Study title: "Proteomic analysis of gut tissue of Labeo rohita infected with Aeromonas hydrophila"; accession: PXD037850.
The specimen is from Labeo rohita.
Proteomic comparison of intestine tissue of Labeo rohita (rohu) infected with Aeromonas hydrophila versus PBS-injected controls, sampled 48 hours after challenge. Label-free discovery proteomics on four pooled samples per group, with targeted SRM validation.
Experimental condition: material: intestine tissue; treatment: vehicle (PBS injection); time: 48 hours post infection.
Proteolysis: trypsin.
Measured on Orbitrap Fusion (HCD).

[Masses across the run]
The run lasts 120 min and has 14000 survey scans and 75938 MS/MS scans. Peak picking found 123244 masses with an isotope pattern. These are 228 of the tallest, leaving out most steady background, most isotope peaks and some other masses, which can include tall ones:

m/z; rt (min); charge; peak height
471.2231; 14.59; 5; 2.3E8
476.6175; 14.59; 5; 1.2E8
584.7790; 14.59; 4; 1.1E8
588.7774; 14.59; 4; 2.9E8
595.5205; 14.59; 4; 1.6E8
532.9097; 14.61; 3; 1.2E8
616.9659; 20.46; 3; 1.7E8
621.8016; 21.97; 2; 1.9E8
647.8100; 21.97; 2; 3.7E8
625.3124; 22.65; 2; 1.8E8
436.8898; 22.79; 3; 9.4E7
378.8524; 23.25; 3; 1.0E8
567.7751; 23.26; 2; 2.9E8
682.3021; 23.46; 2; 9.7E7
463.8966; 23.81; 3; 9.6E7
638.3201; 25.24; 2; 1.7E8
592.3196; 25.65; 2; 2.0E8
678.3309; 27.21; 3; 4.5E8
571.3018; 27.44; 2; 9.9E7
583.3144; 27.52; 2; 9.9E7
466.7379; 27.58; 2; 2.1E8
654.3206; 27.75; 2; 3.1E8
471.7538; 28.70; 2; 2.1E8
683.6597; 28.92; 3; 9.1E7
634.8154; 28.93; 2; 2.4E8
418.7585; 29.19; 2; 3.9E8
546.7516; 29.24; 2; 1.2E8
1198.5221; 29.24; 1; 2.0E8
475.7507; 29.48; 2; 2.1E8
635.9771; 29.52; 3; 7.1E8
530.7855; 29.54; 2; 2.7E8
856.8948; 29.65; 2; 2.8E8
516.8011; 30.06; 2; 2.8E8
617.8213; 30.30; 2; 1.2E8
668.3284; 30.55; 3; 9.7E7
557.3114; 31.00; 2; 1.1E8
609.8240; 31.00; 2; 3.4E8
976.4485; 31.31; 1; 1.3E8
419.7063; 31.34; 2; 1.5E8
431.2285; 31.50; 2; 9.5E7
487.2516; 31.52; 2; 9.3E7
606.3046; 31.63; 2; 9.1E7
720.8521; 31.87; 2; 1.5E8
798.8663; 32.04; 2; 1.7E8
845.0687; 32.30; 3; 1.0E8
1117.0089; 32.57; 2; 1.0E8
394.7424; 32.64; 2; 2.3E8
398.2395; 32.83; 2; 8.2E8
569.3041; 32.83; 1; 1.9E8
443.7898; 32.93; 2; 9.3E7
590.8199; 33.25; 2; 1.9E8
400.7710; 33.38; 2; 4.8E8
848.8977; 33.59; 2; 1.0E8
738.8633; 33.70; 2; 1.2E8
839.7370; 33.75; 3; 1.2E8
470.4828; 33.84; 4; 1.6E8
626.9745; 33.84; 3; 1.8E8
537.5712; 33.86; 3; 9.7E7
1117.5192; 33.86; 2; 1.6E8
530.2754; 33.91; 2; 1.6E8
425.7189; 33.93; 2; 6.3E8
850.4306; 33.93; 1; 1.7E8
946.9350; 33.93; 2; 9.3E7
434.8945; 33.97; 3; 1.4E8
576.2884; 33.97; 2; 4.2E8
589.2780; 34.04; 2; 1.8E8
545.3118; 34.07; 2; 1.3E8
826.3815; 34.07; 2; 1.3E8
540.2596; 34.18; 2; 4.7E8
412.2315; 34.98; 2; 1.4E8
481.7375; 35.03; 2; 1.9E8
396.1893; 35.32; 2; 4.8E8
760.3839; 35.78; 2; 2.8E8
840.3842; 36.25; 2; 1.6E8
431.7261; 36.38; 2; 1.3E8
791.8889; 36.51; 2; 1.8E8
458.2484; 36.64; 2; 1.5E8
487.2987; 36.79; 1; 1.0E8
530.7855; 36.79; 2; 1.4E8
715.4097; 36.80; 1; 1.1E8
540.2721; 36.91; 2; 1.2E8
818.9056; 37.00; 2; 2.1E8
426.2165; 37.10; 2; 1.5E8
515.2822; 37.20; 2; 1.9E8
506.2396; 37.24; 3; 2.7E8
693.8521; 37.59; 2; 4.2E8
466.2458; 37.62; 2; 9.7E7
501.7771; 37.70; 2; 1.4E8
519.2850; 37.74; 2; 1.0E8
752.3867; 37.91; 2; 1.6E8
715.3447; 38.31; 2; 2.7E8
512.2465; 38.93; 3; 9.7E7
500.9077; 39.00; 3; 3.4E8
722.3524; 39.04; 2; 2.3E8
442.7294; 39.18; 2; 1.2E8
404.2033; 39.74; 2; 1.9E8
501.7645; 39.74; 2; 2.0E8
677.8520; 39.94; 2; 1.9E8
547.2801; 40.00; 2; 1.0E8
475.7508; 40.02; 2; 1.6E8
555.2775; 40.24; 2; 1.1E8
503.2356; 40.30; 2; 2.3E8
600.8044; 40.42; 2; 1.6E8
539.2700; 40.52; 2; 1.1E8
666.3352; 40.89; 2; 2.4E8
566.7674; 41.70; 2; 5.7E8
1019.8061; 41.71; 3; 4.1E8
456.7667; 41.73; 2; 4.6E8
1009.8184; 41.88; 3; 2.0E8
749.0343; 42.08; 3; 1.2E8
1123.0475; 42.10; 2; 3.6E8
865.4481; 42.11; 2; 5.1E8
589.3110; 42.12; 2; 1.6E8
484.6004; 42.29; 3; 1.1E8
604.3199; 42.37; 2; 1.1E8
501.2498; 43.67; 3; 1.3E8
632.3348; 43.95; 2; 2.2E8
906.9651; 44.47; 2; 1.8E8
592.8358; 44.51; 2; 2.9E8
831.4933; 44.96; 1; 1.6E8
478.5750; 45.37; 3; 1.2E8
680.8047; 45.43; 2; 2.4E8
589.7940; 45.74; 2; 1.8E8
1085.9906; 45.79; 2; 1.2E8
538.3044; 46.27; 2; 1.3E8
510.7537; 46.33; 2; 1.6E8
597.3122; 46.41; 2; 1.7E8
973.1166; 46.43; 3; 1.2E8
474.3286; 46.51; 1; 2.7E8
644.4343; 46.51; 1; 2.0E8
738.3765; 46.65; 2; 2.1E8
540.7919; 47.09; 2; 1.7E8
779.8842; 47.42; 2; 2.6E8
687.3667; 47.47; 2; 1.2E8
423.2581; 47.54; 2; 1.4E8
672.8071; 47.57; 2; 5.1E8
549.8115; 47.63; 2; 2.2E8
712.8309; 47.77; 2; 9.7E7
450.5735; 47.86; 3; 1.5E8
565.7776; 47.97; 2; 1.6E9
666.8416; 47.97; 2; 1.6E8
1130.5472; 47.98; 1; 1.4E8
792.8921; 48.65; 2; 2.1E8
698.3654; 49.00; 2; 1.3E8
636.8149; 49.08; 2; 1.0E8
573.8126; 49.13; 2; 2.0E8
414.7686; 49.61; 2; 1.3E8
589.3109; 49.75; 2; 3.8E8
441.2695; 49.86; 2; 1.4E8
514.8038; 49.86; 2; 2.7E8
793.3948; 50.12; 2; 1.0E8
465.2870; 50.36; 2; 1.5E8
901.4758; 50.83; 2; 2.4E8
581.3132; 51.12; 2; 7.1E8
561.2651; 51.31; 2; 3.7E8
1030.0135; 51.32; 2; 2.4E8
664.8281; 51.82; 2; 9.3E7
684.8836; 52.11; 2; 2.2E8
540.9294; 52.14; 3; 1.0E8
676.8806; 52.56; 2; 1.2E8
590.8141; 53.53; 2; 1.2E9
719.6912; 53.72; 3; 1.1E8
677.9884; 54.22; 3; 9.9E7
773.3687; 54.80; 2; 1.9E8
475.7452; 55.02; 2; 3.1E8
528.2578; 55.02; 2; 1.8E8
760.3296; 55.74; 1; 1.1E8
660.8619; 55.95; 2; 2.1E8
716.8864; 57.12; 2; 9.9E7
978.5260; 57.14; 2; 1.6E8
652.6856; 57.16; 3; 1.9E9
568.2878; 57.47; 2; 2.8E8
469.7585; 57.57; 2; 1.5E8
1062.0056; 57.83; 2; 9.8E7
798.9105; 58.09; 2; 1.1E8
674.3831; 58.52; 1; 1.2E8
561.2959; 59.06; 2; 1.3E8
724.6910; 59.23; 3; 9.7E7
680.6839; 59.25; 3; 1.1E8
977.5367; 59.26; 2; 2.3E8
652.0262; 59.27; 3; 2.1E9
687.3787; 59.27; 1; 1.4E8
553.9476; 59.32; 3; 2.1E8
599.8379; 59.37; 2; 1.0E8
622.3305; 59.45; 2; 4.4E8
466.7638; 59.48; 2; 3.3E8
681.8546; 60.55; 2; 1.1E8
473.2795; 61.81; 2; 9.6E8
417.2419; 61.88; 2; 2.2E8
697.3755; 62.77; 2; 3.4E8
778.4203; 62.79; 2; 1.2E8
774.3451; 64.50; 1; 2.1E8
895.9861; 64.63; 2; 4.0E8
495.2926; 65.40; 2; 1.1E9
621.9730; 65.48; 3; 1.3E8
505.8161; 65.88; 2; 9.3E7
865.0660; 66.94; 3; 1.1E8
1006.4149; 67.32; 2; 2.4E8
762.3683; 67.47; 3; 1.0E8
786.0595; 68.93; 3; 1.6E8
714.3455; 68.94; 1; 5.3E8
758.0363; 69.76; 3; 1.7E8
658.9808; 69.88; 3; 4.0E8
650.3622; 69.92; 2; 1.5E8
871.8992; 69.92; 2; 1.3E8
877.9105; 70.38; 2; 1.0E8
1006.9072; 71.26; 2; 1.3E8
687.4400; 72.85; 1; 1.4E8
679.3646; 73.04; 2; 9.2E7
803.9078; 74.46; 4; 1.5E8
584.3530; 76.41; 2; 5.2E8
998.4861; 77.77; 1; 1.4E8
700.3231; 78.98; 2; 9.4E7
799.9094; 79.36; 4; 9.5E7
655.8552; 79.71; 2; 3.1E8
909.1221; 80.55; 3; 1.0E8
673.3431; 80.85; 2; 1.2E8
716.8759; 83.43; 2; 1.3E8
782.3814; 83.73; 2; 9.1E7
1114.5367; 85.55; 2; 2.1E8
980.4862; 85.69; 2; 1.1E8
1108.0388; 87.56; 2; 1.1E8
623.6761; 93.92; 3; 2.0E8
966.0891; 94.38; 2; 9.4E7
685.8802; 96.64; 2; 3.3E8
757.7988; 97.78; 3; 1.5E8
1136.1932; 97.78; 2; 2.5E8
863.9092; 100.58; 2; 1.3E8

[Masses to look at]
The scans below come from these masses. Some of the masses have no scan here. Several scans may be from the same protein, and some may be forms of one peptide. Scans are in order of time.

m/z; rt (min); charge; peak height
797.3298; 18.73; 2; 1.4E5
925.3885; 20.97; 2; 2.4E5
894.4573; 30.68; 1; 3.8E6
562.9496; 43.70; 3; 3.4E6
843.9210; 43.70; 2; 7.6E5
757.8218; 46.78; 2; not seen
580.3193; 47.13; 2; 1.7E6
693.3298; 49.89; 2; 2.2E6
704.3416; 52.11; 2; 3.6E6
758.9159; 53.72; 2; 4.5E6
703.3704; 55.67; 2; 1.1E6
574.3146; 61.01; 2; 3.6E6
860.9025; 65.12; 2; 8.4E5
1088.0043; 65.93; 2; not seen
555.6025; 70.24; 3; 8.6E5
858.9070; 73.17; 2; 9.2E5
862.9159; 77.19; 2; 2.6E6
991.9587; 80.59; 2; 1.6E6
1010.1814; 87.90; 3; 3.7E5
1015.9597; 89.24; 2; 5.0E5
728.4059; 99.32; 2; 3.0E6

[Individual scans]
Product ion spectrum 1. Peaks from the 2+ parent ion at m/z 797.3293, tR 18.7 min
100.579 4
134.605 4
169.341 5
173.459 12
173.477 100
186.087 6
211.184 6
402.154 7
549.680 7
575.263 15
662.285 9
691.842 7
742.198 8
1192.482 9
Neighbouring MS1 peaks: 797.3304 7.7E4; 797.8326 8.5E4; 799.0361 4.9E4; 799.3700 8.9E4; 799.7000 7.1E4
Assigned peaks: b4 = 402.15, y5 = 575.26, y11 = 1192.48
Likeliest peptide: SENADTENASPSDEK
Match confidence: uncertain
Other possibilities: none close
Source protein: SLAM family member 7-like isoform X1 (ROHU_028795, A0A498M382), if the peptide is right

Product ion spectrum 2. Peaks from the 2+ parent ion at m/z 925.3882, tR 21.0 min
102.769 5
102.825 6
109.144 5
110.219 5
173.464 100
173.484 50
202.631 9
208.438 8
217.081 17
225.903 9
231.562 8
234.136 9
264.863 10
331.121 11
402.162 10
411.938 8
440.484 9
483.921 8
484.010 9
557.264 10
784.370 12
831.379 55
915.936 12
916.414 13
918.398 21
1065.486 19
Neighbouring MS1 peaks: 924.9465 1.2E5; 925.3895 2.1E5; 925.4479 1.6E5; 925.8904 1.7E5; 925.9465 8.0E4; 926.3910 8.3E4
Assigned peaks: b2 = 217.08, b3 = 331.12, b4 = 402.16, y7 = 831.38
Likeliest peptide: SENADTENASPSDEKQQ
Match confidence: probable
Other possibilities: none close
Source protein: SLAM family member 7-like isoform X1 (ROHU_028795, A0A498M382)

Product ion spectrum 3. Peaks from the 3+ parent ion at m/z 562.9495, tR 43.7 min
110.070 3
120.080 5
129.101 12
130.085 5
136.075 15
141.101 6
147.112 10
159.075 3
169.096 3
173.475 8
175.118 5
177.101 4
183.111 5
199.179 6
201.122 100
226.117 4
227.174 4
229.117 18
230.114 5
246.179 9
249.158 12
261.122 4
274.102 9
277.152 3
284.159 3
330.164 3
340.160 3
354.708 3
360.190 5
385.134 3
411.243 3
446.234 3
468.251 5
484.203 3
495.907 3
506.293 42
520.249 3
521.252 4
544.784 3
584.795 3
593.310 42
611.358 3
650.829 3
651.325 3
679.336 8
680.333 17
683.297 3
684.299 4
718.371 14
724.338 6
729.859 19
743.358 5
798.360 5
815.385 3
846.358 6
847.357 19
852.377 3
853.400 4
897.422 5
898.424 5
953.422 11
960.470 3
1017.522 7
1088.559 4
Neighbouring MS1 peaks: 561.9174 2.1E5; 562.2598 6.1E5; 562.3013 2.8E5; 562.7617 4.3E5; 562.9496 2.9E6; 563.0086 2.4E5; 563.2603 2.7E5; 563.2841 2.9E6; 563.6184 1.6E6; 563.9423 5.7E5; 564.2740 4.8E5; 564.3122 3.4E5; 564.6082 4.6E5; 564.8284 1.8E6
Assigned peaks: y1-H2O = 129.10, y1-NH3 = 130.09, imm. Y = 136.08, internal-PA-CO = 141.10, y1 = 147.11, internal-TG = 159.08, internal-PA = 169.10, a2 = 201.12, internal-PAG = 226.12, b2 = 229.12, y2 = 246.18, internal-PY = 261.12, internal-TGD = 274.10, b3 = 330.16, internal-PAGN = 340.16, internal-PYV = 360.19, internal-PAGNK = 468.25, b5-H2O = 484.20, y4 = 506.29, y10++ = 544.78, y11-NH3++ = 584.80, y11++ = 593.31, y12++ = 650.83, y13++ = 679.34, y6 = 718.37, y14++ = 729.86, y9 = 1017.52, y10 = 1088.56
Likeliest peptide: DLTGDPAGNKPDPYVK
Match confidence: secure
Other possibilities: none close
Source protein: C2 domain-containing At1g53590-like protein (ROHU_020077, A0A498N366)

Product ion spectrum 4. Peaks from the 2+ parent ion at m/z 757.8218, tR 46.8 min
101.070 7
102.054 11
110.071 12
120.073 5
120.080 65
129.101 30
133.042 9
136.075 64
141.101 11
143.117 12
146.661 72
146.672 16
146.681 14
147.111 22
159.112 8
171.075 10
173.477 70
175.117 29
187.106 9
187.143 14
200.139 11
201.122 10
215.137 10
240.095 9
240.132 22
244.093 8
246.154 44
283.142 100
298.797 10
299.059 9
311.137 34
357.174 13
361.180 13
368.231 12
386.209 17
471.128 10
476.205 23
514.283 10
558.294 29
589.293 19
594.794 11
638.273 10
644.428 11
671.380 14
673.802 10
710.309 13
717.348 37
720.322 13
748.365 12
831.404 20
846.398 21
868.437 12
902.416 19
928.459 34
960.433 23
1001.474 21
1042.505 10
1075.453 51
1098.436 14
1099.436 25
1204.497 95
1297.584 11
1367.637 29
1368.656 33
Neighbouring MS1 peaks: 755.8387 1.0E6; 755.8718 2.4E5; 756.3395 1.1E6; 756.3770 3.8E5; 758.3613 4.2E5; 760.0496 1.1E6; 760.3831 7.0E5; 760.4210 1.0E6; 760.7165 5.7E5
Assigned peaks: imm. Q = 101.07, imm. E = 102.05, imm. F = 120.08, imm. Y = 136.08, y1 = 175.12, internal-NE = 244.09, y2 = 246.15, a2 = 283.14, b2 = 311.14, internal-QLD = 357.17, y3 = 361.18, y4 = 476.21, y5 = 589.29, y6 = 717.35, y7 = 846.40, y8 = 960.43, y9 = 1075.45, y10 = 1204.50
Likeliest peptide: FYEDNEQLDDAR
Match confidence: secure
Other possibilities: none close
Source protein: Pre-mRNA-splicing factor SYF1 (ROHU_012980, A0A498N3W7)

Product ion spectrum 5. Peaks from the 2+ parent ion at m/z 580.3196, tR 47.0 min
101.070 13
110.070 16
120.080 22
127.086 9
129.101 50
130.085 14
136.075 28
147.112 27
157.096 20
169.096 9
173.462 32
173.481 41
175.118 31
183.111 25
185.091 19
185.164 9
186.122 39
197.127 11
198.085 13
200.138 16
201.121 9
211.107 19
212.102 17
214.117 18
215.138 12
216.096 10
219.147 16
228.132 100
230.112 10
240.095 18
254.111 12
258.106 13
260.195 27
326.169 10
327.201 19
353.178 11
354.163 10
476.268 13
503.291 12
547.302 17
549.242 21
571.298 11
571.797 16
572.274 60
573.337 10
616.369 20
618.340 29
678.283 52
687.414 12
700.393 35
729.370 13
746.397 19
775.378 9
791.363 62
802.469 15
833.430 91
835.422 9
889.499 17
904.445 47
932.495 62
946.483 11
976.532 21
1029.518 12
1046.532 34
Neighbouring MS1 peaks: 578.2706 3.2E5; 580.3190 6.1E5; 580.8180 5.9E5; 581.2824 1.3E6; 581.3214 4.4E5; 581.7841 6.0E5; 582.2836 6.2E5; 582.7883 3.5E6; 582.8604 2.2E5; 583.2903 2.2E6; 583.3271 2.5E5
Assigned peaks: imm. Q = 101.07, y1-H2O = 129.10, y1-NH3 = 130.09, y1 = 147.11, a2 = 200.14, b2-NH3 = 211.11, b2 = 228.13, y2 = 260.20, b3 = 327.20, y4 = 476.27, y5 = 547.30, prec-NH3++ = 571.80, y6 = 618.34, y7-NH3 = 729.37, y7 = 746.40, y8 = 833.43, y9 = 932.50, y10-NH3 = 1029.52, y10 = 1046.53
Likeliest peptide: INVSQAATDLK
Match confidence: secure
Other possibilities: none close
Source protein: Guanine nucleotide-binding protein subunit gamma (ROHU_018421, A0A498NAM6)

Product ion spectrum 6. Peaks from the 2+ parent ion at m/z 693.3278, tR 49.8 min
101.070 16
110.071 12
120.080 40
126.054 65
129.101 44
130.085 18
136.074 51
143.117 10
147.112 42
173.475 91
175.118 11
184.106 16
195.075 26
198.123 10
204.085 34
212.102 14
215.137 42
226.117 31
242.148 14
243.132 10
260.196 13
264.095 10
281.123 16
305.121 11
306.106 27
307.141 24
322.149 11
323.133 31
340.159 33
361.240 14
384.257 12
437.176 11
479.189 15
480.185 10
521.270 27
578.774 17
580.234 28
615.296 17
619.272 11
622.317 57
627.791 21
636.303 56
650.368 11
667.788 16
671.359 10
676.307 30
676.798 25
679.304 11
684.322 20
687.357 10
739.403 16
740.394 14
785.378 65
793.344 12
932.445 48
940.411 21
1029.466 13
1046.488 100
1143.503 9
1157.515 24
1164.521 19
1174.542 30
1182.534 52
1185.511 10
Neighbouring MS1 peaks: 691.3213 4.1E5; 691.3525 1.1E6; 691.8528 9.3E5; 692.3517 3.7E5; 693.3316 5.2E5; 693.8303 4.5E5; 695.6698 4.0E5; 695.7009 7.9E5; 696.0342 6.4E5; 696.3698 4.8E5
Assigned peaks: imm. Q = 101.07, imm. F = 120.08, y1-H2O = 129.10, y1-NH3 = 130.09, imm. Y = 136.07, y1 = 147.11, a2 = 184.11, b2-NH3 = 195.08, internal-PQ-CO = 198.12, b2 = 212.10, internal-TL = 215.14, internal-PQ = 226.12, y2 = 260.20, b3-H2O = 322.15, b3-NH3 = 323.13, b3 = 340.16, y3 = 361.24, b4-NH3 = 437.18, y4 = 521.27, y9-H2O++ = 578.77, y5 = 622.32, y10-NH3++ = 627.79, y10++ = 636.30, prec-H2O++ = 684.32, y6 = 785.38, y7 = 932.45, y8-NH3 = 1029.47, y8 = 1046.49, y9-NH3 = 1157.52, y9 = 1174.54
Likeliest peptide: NPQNFYTC[Carbamidomethyl]TLK
Match confidence: secure
Other possibilities: none close
Source protein: SLAM family member 7-like isoform X1 (ROHU_028795, A0A498M382)

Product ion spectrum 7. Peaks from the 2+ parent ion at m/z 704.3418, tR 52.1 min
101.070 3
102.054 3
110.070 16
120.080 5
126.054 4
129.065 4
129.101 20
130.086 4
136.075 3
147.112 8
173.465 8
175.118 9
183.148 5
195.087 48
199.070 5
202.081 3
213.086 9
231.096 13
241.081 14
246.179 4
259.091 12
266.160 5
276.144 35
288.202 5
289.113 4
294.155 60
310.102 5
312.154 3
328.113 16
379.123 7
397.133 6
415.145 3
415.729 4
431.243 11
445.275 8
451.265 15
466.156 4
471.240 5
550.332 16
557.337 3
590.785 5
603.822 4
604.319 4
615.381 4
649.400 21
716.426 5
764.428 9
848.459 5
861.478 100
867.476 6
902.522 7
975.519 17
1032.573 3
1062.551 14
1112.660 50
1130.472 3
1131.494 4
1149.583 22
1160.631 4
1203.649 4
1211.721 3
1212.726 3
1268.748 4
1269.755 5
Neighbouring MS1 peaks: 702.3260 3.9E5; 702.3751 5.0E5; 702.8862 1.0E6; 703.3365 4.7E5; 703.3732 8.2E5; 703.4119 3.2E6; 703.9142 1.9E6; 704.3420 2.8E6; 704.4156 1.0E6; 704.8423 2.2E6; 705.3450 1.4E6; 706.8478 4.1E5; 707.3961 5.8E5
Assigned peaks: a1 = 102.05, imm. Y = 136.08, y1 = 175.12, internal-SN = 202.08, internal-PD = 213.09, a2 = 231.10, b2-H2O = 241.08, b2 = 259.09, y2 = 288.20, internal-SSN = 289.11, internal-PDV = 312.15, b3-H2O = 328.11, b4-H2O = 415.15, y7++ = 431.24, y3 = 451.27, y4 = 550.33, y5 = 649.40, y6 = 764.43, y7 = 861.48, y8 = 975.52, y9 = 1062.55, y10 = 1149.58
Likeliest peptide: EESSNPDVVYLR
Match confidence: secure
Other possibilities: none close
Source protein: SLAM family member 7-like isoform X1 (ROHU_028795, A0A498M382)

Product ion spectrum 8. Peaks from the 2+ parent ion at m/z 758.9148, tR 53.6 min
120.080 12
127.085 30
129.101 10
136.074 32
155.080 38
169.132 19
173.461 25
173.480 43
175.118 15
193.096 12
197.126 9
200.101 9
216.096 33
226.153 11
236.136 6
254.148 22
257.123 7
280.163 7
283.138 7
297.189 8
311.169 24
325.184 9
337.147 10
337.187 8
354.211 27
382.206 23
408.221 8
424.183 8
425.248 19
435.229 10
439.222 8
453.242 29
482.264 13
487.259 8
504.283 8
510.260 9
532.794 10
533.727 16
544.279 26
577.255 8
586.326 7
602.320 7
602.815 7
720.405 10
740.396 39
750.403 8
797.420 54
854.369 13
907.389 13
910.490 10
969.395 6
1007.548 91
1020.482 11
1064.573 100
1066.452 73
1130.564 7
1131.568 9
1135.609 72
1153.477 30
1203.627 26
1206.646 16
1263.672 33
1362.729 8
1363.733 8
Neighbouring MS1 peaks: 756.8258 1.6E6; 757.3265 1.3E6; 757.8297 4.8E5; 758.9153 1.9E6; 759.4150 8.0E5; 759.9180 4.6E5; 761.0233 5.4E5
Assigned peaks: y1 = 175.12, internal-PGGA = 283.14, a4 = 297.19, b4 = 325.18, a5 = 354.21, b5 = 382.21, y4-NH3 = 425.25, b6-H2O = 435.23, b6 = 453.24, y5-NH3 = 482.26, y10++ = 504.28, b7 = 510.26, y11++ = 532.79, prec-NH3++ = 750.40, y9 = 910.49, y10 = 1007.55, y11 = 1064.57, y12 = 1135.61
Likeliest peptide: GLPGGAGPKGEPGIPGR
Match confidence: probable
Other possibilities: none close
Source protein: Collagen alpha-3(IX) chain (H4Q32_024903, A0ABQ8KZU9)
Probable co-eluting peptide: GSGYSPDNYEWSR/2 at m/z 759.32, with y6 = 854.37, y7 = 969.40, y8 = 1066.45, y9 = 1153.48

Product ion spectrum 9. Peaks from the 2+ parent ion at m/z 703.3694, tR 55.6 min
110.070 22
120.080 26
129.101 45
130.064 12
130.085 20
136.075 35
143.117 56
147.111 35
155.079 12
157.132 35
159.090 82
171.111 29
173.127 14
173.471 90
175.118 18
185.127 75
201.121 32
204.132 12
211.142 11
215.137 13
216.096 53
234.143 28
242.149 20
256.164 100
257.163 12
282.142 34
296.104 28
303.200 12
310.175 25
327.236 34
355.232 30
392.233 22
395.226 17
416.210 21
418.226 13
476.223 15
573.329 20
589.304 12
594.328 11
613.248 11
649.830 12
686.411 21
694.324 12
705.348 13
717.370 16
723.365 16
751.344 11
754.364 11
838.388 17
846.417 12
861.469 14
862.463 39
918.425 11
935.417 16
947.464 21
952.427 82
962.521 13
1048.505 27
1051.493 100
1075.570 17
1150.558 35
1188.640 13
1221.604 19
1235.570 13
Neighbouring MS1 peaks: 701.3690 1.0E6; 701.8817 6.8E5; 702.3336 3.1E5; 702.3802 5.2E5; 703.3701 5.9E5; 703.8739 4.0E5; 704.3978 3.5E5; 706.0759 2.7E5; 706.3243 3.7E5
Assigned peaks: imm. F = 120.08, y1-H2O = 129.10, y1-NH3 = 130.09, y1 = 147.11, a2 = 157.13, b2 = 185.13, y2 = 234.14, internal-AAV = 242.15, b3 = 256.16, a4 = 327.24, b4 = 355.23, y5 = 594.33, y6-H2O = 705.35, y6 = 723.37, y7 = 838.39, y8-NH3 = 935.42, y8 = 952.43, y9 = 1051.49, y10 = 1150.56, y11 = 1221.60
Likeliest peptide: LAAVVNDENFVSK
Match confidence: secure
Other possibilities: none close
Source protein: Pre-mRNA-splicing factor SYF1 (ROHU_012980, A0A498N3W7)

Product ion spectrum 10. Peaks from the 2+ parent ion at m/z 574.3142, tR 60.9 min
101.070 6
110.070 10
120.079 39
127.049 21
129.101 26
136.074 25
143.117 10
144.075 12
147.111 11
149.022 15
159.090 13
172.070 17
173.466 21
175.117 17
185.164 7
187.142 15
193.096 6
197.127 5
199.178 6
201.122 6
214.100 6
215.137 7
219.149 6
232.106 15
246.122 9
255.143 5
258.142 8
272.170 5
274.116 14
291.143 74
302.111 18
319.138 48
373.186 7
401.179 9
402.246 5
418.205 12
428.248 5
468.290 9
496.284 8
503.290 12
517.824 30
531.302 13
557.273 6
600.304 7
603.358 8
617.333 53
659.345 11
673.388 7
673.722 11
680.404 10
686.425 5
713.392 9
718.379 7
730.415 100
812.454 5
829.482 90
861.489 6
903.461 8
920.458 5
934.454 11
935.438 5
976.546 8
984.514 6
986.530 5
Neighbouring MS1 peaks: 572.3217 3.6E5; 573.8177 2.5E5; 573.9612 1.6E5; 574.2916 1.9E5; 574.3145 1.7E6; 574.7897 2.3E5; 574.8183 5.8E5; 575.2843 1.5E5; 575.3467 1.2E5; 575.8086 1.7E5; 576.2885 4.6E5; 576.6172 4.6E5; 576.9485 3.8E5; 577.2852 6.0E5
Assigned peaks: nothing assigned
Likeliest peptide: unidentified

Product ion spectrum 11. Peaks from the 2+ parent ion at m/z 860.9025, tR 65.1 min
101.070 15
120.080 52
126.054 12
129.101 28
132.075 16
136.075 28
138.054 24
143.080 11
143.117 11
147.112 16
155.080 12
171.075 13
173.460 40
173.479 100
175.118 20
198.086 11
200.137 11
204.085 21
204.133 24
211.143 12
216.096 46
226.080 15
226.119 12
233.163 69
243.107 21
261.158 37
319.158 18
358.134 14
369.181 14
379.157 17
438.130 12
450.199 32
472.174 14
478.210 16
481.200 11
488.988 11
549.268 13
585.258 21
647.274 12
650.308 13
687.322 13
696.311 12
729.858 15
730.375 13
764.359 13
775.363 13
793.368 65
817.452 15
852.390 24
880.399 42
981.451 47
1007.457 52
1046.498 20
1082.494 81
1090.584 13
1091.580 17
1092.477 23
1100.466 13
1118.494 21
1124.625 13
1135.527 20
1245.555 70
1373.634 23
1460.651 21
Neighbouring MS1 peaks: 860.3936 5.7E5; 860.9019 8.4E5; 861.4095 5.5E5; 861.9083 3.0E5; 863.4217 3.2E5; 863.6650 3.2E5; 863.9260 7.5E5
Assigned peaks: imm. Q = 101.07, imm. F = 120.08, y1-H2O = 129.10, imm. Y = 136.08, y1 = 147.11, internal-SQ-H2O = 198.09, internal-SQ = 216.10, a2 = 233.16, b2 = 261.16, internal-SQY = 379.16, y4 = 478.21, y12++ = 687.32, y6 = 696.31, y7-H2O = 775.36, y7 = 793.37, prec-NH3++ = 852.39, y8 = 880.40, y9 = 981.45, y10 = 1082.49, y11 = 1245.56, y12 = 1373.63, y13 = 1460.65
Likeliest peptide: FLSQYTTSPAFDTDK
Match confidence: probable
Other possibilities: none close
Source protein: Electroneutral sodium bicarbonate exchanger 1-like isoform X1 (ROHU_011735, A0A498LI91)
Probable co-eluting peptide: NQDNLQGWNTVMDGK/2 at m/z 860.39, with y2 = 204.13, b2 = 243.11, y3 = 319.16, b3 = 358.13, y4 = 450.20, b4 = 472.17, y5 = 549.27, b5 = 585.26, y7 = 764.36, y9 = 1007.46

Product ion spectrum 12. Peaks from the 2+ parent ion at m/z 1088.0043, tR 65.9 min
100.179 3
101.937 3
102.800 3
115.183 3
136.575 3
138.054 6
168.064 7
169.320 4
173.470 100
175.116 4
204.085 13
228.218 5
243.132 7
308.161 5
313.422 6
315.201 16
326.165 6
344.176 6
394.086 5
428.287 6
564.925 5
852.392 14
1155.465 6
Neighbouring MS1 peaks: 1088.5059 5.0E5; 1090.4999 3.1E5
Assigned peaks: b2 = 243.13, y3 = 315.20, b3-H2O = 326.17, b3 = 344.18, y4 = 428.29
Likeliest peptide: IETEPSETQEEDDLMLPAK
Match confidence: uncertain
Other possibilities: none close
Source protein: Eukaryotic translation initiation factor 2 subunit 2 (H4Q32_012467, A0ABQ8MNQ2), if the peptide is right

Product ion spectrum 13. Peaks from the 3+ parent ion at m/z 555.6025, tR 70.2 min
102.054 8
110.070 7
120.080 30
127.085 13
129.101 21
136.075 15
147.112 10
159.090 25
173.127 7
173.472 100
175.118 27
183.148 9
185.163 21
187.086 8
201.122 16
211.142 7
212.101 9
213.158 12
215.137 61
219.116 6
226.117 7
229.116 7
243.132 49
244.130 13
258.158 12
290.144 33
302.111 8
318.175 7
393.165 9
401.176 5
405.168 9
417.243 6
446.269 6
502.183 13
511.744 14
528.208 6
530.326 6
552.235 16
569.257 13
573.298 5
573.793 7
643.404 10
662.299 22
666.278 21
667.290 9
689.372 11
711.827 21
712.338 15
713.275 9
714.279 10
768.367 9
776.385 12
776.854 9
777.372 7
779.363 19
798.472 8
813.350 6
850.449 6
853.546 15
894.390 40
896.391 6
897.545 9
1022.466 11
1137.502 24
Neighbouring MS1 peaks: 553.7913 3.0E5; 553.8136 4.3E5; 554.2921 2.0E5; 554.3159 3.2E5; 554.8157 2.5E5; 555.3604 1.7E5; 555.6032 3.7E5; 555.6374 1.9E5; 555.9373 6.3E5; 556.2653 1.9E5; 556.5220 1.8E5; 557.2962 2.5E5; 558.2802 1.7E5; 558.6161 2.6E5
Assigned peaks: imm. E = 102.05, imm. F = 120.08, imm. W = 159.09, y1 = 175.12, internal-EV-CO = 201.12, a2 = 215.14, internal-EV = 229.12, b2 = 243.13, y2 = 290.14, internal-WD = 302.11, internal-VWD = 401.18, y3 = 405.17, y8++ = 511.74, y4 = 552.24, y9++ = 569.26, y10++ = 662.30, y5 = 666.28, y11++ = 711.83, y6 = 779.36, y7 = 894.39, y9 = 1137.50
Likeliest peptide: LEVWDKDLNFDDR
Match confidence: secure
Other possibilities: none close
Source protein: C2 domain-containing At1g53590-like protein (ROHU_020077, A0A498N366)

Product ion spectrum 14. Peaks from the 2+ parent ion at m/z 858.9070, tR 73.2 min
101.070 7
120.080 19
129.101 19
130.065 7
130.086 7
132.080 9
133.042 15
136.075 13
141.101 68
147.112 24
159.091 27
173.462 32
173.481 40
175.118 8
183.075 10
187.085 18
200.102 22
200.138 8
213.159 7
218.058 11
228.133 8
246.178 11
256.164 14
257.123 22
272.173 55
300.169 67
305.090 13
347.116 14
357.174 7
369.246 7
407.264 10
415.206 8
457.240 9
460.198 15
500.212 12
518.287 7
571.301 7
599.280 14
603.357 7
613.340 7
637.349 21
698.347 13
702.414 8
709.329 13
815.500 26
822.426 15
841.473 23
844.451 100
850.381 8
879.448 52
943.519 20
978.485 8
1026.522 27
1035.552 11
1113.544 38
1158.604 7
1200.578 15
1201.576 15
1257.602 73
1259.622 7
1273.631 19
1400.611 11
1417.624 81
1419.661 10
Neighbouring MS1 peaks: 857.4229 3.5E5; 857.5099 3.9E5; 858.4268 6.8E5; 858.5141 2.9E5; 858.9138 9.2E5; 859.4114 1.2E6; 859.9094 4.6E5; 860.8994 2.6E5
Assigned peaks: imm. Q = 101.07, imm. F = 120.08, y1-H2O = 129.10, y1-NH3 = 130.09, imm. C(cam) = 133.04, y1 = 147.11, imm. W = 159.09, internal-C[Carbamidomethyl]G = 218.06, a2 = 272.17, b2 = 300.17, internal-C[Carbamidomethyl]GS = 305.09, internal-WC[Carbamidomethyl] = 347.12, y3 = 407.26, b3 = 460.20, y4-H2O = 518.29, y5 = 637.35, y13++ = 709.33, y7 = 822.43, prec-NH3++ = 850.38, y8 = 879.45, y9 = 1026.52, y10 = 1113.54, y11 = 1200.58, y11 13C = 1201.58, y12 = 1257.60, y13-NH3 = 1400.61, y13 = 1417.62
Likeliest peptide: IWC[Carbamidomethyl]GSSFGGQTEFLK
Match confidence: secure
Other possibilities: none close
Source protein: C2 domain-containing At1g53590-like protein (ROHU_020077, A0A498N366)

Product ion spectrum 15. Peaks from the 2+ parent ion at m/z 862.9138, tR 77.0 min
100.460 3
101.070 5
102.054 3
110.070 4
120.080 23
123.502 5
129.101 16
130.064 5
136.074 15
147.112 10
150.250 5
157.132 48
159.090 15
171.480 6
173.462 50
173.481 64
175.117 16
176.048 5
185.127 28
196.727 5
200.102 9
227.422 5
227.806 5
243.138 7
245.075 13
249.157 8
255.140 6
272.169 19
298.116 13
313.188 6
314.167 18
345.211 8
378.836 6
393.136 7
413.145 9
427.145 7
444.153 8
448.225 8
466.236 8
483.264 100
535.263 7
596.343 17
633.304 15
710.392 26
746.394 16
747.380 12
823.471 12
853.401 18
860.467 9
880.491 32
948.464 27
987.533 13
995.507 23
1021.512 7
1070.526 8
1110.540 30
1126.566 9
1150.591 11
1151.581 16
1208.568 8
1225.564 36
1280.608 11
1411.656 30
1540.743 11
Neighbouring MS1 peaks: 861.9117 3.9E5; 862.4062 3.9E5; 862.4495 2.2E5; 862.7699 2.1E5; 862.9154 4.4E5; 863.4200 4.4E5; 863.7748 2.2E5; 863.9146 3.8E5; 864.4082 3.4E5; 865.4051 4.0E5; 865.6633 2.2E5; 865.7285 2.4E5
Assigned peaks: imm. E = 102.05, a2 = 157.13, imm. W = 159.09, y1 = 175.12, b2 = 185.13, y2-NH3 = 255.14, y2 = 272.17, b3 = 314.17, y4-NH3 = 466.24, y4 = 483.26, y5 = 596.34, y6 = 710.39, y7 = 823.47, y8 = 880.49, y9 = 995.51, y10 = 1110.54, y11 = 1225.56, y12 = 1411.66
Likeliest peptide: AIEWDDDGLNIPNPR
Match confidence: secure
Other possibilities: none close
Source protein: SLAM family member 7-like isoform X1 (ROHU_028795, A0A498M382)

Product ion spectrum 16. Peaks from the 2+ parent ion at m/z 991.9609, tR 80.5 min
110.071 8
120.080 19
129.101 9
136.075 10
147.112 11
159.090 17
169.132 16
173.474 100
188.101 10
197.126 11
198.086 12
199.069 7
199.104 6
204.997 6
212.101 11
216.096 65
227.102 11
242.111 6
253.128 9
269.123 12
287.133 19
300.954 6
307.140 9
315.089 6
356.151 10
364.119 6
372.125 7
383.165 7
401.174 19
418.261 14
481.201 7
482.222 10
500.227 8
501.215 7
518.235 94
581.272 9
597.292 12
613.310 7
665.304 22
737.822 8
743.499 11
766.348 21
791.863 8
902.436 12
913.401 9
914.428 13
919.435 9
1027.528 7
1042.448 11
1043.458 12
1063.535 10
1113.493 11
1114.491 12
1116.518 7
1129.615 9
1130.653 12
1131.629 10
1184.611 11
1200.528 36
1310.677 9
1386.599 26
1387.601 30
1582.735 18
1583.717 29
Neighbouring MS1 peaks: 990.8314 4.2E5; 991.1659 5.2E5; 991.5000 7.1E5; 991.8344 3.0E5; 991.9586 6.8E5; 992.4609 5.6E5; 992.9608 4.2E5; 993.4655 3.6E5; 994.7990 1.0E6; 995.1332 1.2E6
Assigned peaks: imm. F = 120.08, y1-H2O = 129.10, y1 = 147.11, imm. W = 159.09, internal-PV-CO = 169.13, a2 = 188.10, internal-PV = 197.13, b2-H2O = 198.09, b2-NH3 = 199.07, internal-NP = 212.10, b2 = 216.10, b3-H2O = 269.12, b3 = 287.13, y2 = 307.14, b4-H2O = 383.17, b4 = 401.17, b5-NH3 = 481.20, y4-H2O = 500.23, y4 = 518.24, b6 = 597.29, y5 = 665.30, y6 = 766.35, y13++ = 791.86, y8 = 1042.45, y8 13C = 1043.46, y9 = 1113.49, y9 13C = 1114.49, y10 = 1200.53, y11 = 1386.60, y11 13C = 1387.60, y13 = 1582.74
Likeliest peptide: NTANPVWSAEFTFPNC[Carbamidomethyl]K
Match confidence: secure
Other possibilities: none close
Source protein: C2 domain-containing At1g53590-like protein (ROHU_020077, A0A498N366)

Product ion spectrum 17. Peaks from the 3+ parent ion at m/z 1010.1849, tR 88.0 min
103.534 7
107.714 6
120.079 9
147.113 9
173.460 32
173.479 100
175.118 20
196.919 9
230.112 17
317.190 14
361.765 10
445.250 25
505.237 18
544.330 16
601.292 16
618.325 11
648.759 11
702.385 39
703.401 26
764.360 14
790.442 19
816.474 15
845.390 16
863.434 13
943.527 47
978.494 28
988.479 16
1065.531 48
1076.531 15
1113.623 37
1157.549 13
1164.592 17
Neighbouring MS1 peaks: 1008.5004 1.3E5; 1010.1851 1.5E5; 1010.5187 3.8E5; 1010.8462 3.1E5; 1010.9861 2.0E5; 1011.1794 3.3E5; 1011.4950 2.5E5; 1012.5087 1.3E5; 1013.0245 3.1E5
Assigned peaks: y1 = 175.12, b2 = 230.11, y3 = 317.19, y4 = 445.25, y7 = 702.39, b8 = 845.39, y9 = 943.53, y11 = 1113.62
Likeliest peptide: TQNTSLEAIVQNATSDNQGIQLSAVQAAR
Match confidence: probable
Other possibilities: none close
Source protein: Importin subunit alpha (ROHU_028686, A0A498M1B8)
Probable co-eluting peptide: QYNVIYVPVAGGASSMTQVSGMSTNTVLR/3 at m/z 1010.84, with b4 = 505.24, b5 = 618.33, y6 = 703.40, y7 = 790.44, y9 = 978.49, y10 = 1065.53, y11 = 1164.59

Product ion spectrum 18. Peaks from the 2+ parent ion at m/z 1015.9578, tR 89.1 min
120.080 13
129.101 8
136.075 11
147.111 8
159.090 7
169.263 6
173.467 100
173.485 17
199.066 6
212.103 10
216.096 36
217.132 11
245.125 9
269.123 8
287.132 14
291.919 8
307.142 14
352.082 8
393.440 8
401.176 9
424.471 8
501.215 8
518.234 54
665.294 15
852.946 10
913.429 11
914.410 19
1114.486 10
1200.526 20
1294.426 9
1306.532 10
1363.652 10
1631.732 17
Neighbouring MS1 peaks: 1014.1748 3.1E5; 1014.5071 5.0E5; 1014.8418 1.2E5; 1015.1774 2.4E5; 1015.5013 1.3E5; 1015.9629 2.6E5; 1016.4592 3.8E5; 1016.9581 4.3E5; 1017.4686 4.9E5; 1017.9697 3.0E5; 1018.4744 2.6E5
Assigned peaks: imm. F = 120.08, y1-H2O = 129.10, y1 = 147.11, imm. W = 159.09, b2-NH3 = 199.07, internal-NP = 212.10, b2 = 216.10, internal-PF-CO = 217.13, internal-PF = 245.13, b3-H2O = 269.12, b3 = 287.13, y2 = 307.14, b4 = 401.18, y4-NH3 = 501.22, y4 = 518.23, y5 = 665.29, y7 = 913.43, y10 = 1200.53
Likeliest peptide: NTANPFWSAEFTFPNC[Carbamidomethyl]K
Match confidence: secure
Other possibilities: none close
Source protein: a variant or close relative of C2 domain-containing At1g53590-like protein (ROHU_020077, A0A498N366)

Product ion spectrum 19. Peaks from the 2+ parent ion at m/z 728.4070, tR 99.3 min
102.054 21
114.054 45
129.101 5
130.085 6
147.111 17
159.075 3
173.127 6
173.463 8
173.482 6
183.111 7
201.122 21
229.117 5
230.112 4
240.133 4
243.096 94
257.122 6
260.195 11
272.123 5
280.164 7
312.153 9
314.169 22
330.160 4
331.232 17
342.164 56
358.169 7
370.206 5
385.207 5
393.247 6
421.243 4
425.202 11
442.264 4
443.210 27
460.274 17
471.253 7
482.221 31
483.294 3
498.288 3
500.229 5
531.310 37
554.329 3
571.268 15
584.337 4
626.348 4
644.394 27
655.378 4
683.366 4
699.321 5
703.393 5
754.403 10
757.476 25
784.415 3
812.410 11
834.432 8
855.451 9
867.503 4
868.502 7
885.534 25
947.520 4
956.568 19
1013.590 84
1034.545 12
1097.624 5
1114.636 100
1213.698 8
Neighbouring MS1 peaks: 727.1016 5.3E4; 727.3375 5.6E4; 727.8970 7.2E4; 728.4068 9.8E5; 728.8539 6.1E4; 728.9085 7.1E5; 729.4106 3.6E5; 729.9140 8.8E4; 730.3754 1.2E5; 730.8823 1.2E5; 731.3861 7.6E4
Assigned peaks: imm. E = 102.05, b1 = 114.05, y1-H2O = 129.10, y1-NH3 = 130.09, y1 = 147.11, internal-TG = 159.08, internal-VT-CO = 173.13, internal-VT-H2O = 183.11, internal-VT = 201.12, internal-EV = 229.12, internal-TGA = 230.11, b2 = 243.10, internal-GAQ = 257.12, y2 = 260.20, internal-AEA = 272.12, a3 = 314.17, y3 = 331.23, b3 = 342.16, internal-TGAQ = 358.17, internal-GAQL = 370.21, internal-IAEA = 385.21, b4-H2O = 425.20, y4-H2O = 442.26, b4 = 443.21, y4 = 460.27, b5-H2O = 482.22, b5 = 500.23, y5 = 531.31, b6 = 571.27, y6 = 644.39, b7 = 699.32, y7 = 757.48, a8 = 784.42, b8 = 812.41, y8-NH3 = 868.50, y8 = 885.53, y9 = 956.57, y10 = 1013.59, y11 = 1114.64, y12 = 1213.70
Likeliest peptide: [Acetyl]-AEVTGAQLIAEALK
Match confidence: secure
Other possibilities: none close
Source protein: 2-hydroxyacyl-CoA lyase 1 (ROHU_015662, A0A498NN40)

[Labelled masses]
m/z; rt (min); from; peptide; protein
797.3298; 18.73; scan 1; SENADTENASPSDEK (uncertain); SLAM family member 7-like isoform X1 (A0A498M382), if the peptide is right
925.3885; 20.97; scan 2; SENADTENASPSDEKQQ; SLAM family member 7-like isoform X1 (A0A498M382)
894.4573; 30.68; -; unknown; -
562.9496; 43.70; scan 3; DLTGDPAGNKPDPYVK; C2 domain-containing At1g53590-like protein (A0A498N366)
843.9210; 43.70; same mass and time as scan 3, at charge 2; DLTGDPAGNKPDPYVK; C2 domain-containing At1g53590-like protein (A0A498N366)
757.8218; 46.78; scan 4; FYEDNEQLDDAR; Pre-mRNA-splicing factor SYF1 (A0A498N3W7)
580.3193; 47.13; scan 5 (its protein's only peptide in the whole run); INVSQAATDLK; Guanine nucleotide-binding protein subunit gamma (A0A498NAM6) (rests on one peptide)
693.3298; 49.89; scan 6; NPQNFYTC[Carbamidomethyl]TLK; SLAM family member 7-like isoform X1 (A0A498M382)
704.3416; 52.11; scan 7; EESSNPDVVYLR; SLAM family member 7-like isoform X1 (A0A498M382)
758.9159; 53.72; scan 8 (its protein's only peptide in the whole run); GLPGGAGPKGEPGIPGR; Collagen alpha-3(IX) chain (A0ABQ8KZU9) (rests on one peptide)
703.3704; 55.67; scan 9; LAAVVNDENFVSK; Pre-mRNA-splicing factor SYF1 (A0A498N3W7)
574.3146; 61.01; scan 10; unknown; -
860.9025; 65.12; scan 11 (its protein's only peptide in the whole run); FLSQYTTSPAFDTDK; Electroneutral sodium bicarbonate exchanger 1-like isoform X1 (A0A498LI91) (rests on one peptide)
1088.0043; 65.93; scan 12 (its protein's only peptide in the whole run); IETEPSETQEEDDLMLPAK (uncertain); Eukaryotic translation initiation factor 2 subunit 2 (A0ABQ8MNQ2), if the peptide is right (rests on one peptide)
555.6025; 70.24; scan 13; LEVWDKDLNFDDR; C2 domain-containing At1g53590-like protein (A0A498N366)
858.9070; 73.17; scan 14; IWC[Carbamidomethyl]GSSFGGQTEFLK; C2 domain-containing At1g53590-like protein (A0A498N366)
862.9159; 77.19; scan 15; AIEWDDDGLNIPNPR; SLAM family member 7-like isoform X1 (A0A498M382)
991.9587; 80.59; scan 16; NTANPVWSAEFTFPNC[Carbamidomethyl]K; C2 domain-containing At1g53590-like protein (A0A498N366)
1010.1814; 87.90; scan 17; TQNTSLEAIVQNATSDNQGIQLSAVQAAR; Importin subunit alpha (A0A498M1B8)
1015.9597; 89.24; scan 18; NTANPFWSAEFTFPNC[Carbamidomethyl]K; a variant or close relative of C2 domain-containing At1g53590-like protein (A0A498N366)
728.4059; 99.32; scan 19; [Acetyl]-AEVTGAQLIAEALK; 2-hydroxyacyl-CoA lyase 1 (A0A498NN40)

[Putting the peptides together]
- Scans 2, 6, 7 and 15: 4 peptides of SLAM family member 7-like isoform X1 (ROHU_028795, A0A498M382). These scans cover residues 61-75, 131-142, 178-188 and 246-262 of its 264 residues. Scan 1 may belong here too.
- Scans 3, 13, 14, 16 and 18: 5 peptides of C2 domain-containing At1g53590-like protein (ROHU_020077, A0A498N366) or of its close relatives.
- Scans 4 and 9: 2 peptides of Pre-mRNA-splicing factor SYF1 (ROHU_012980, A0A498N3W7). These scans cover residues 737-749 and 941-952 of its 1391 residues.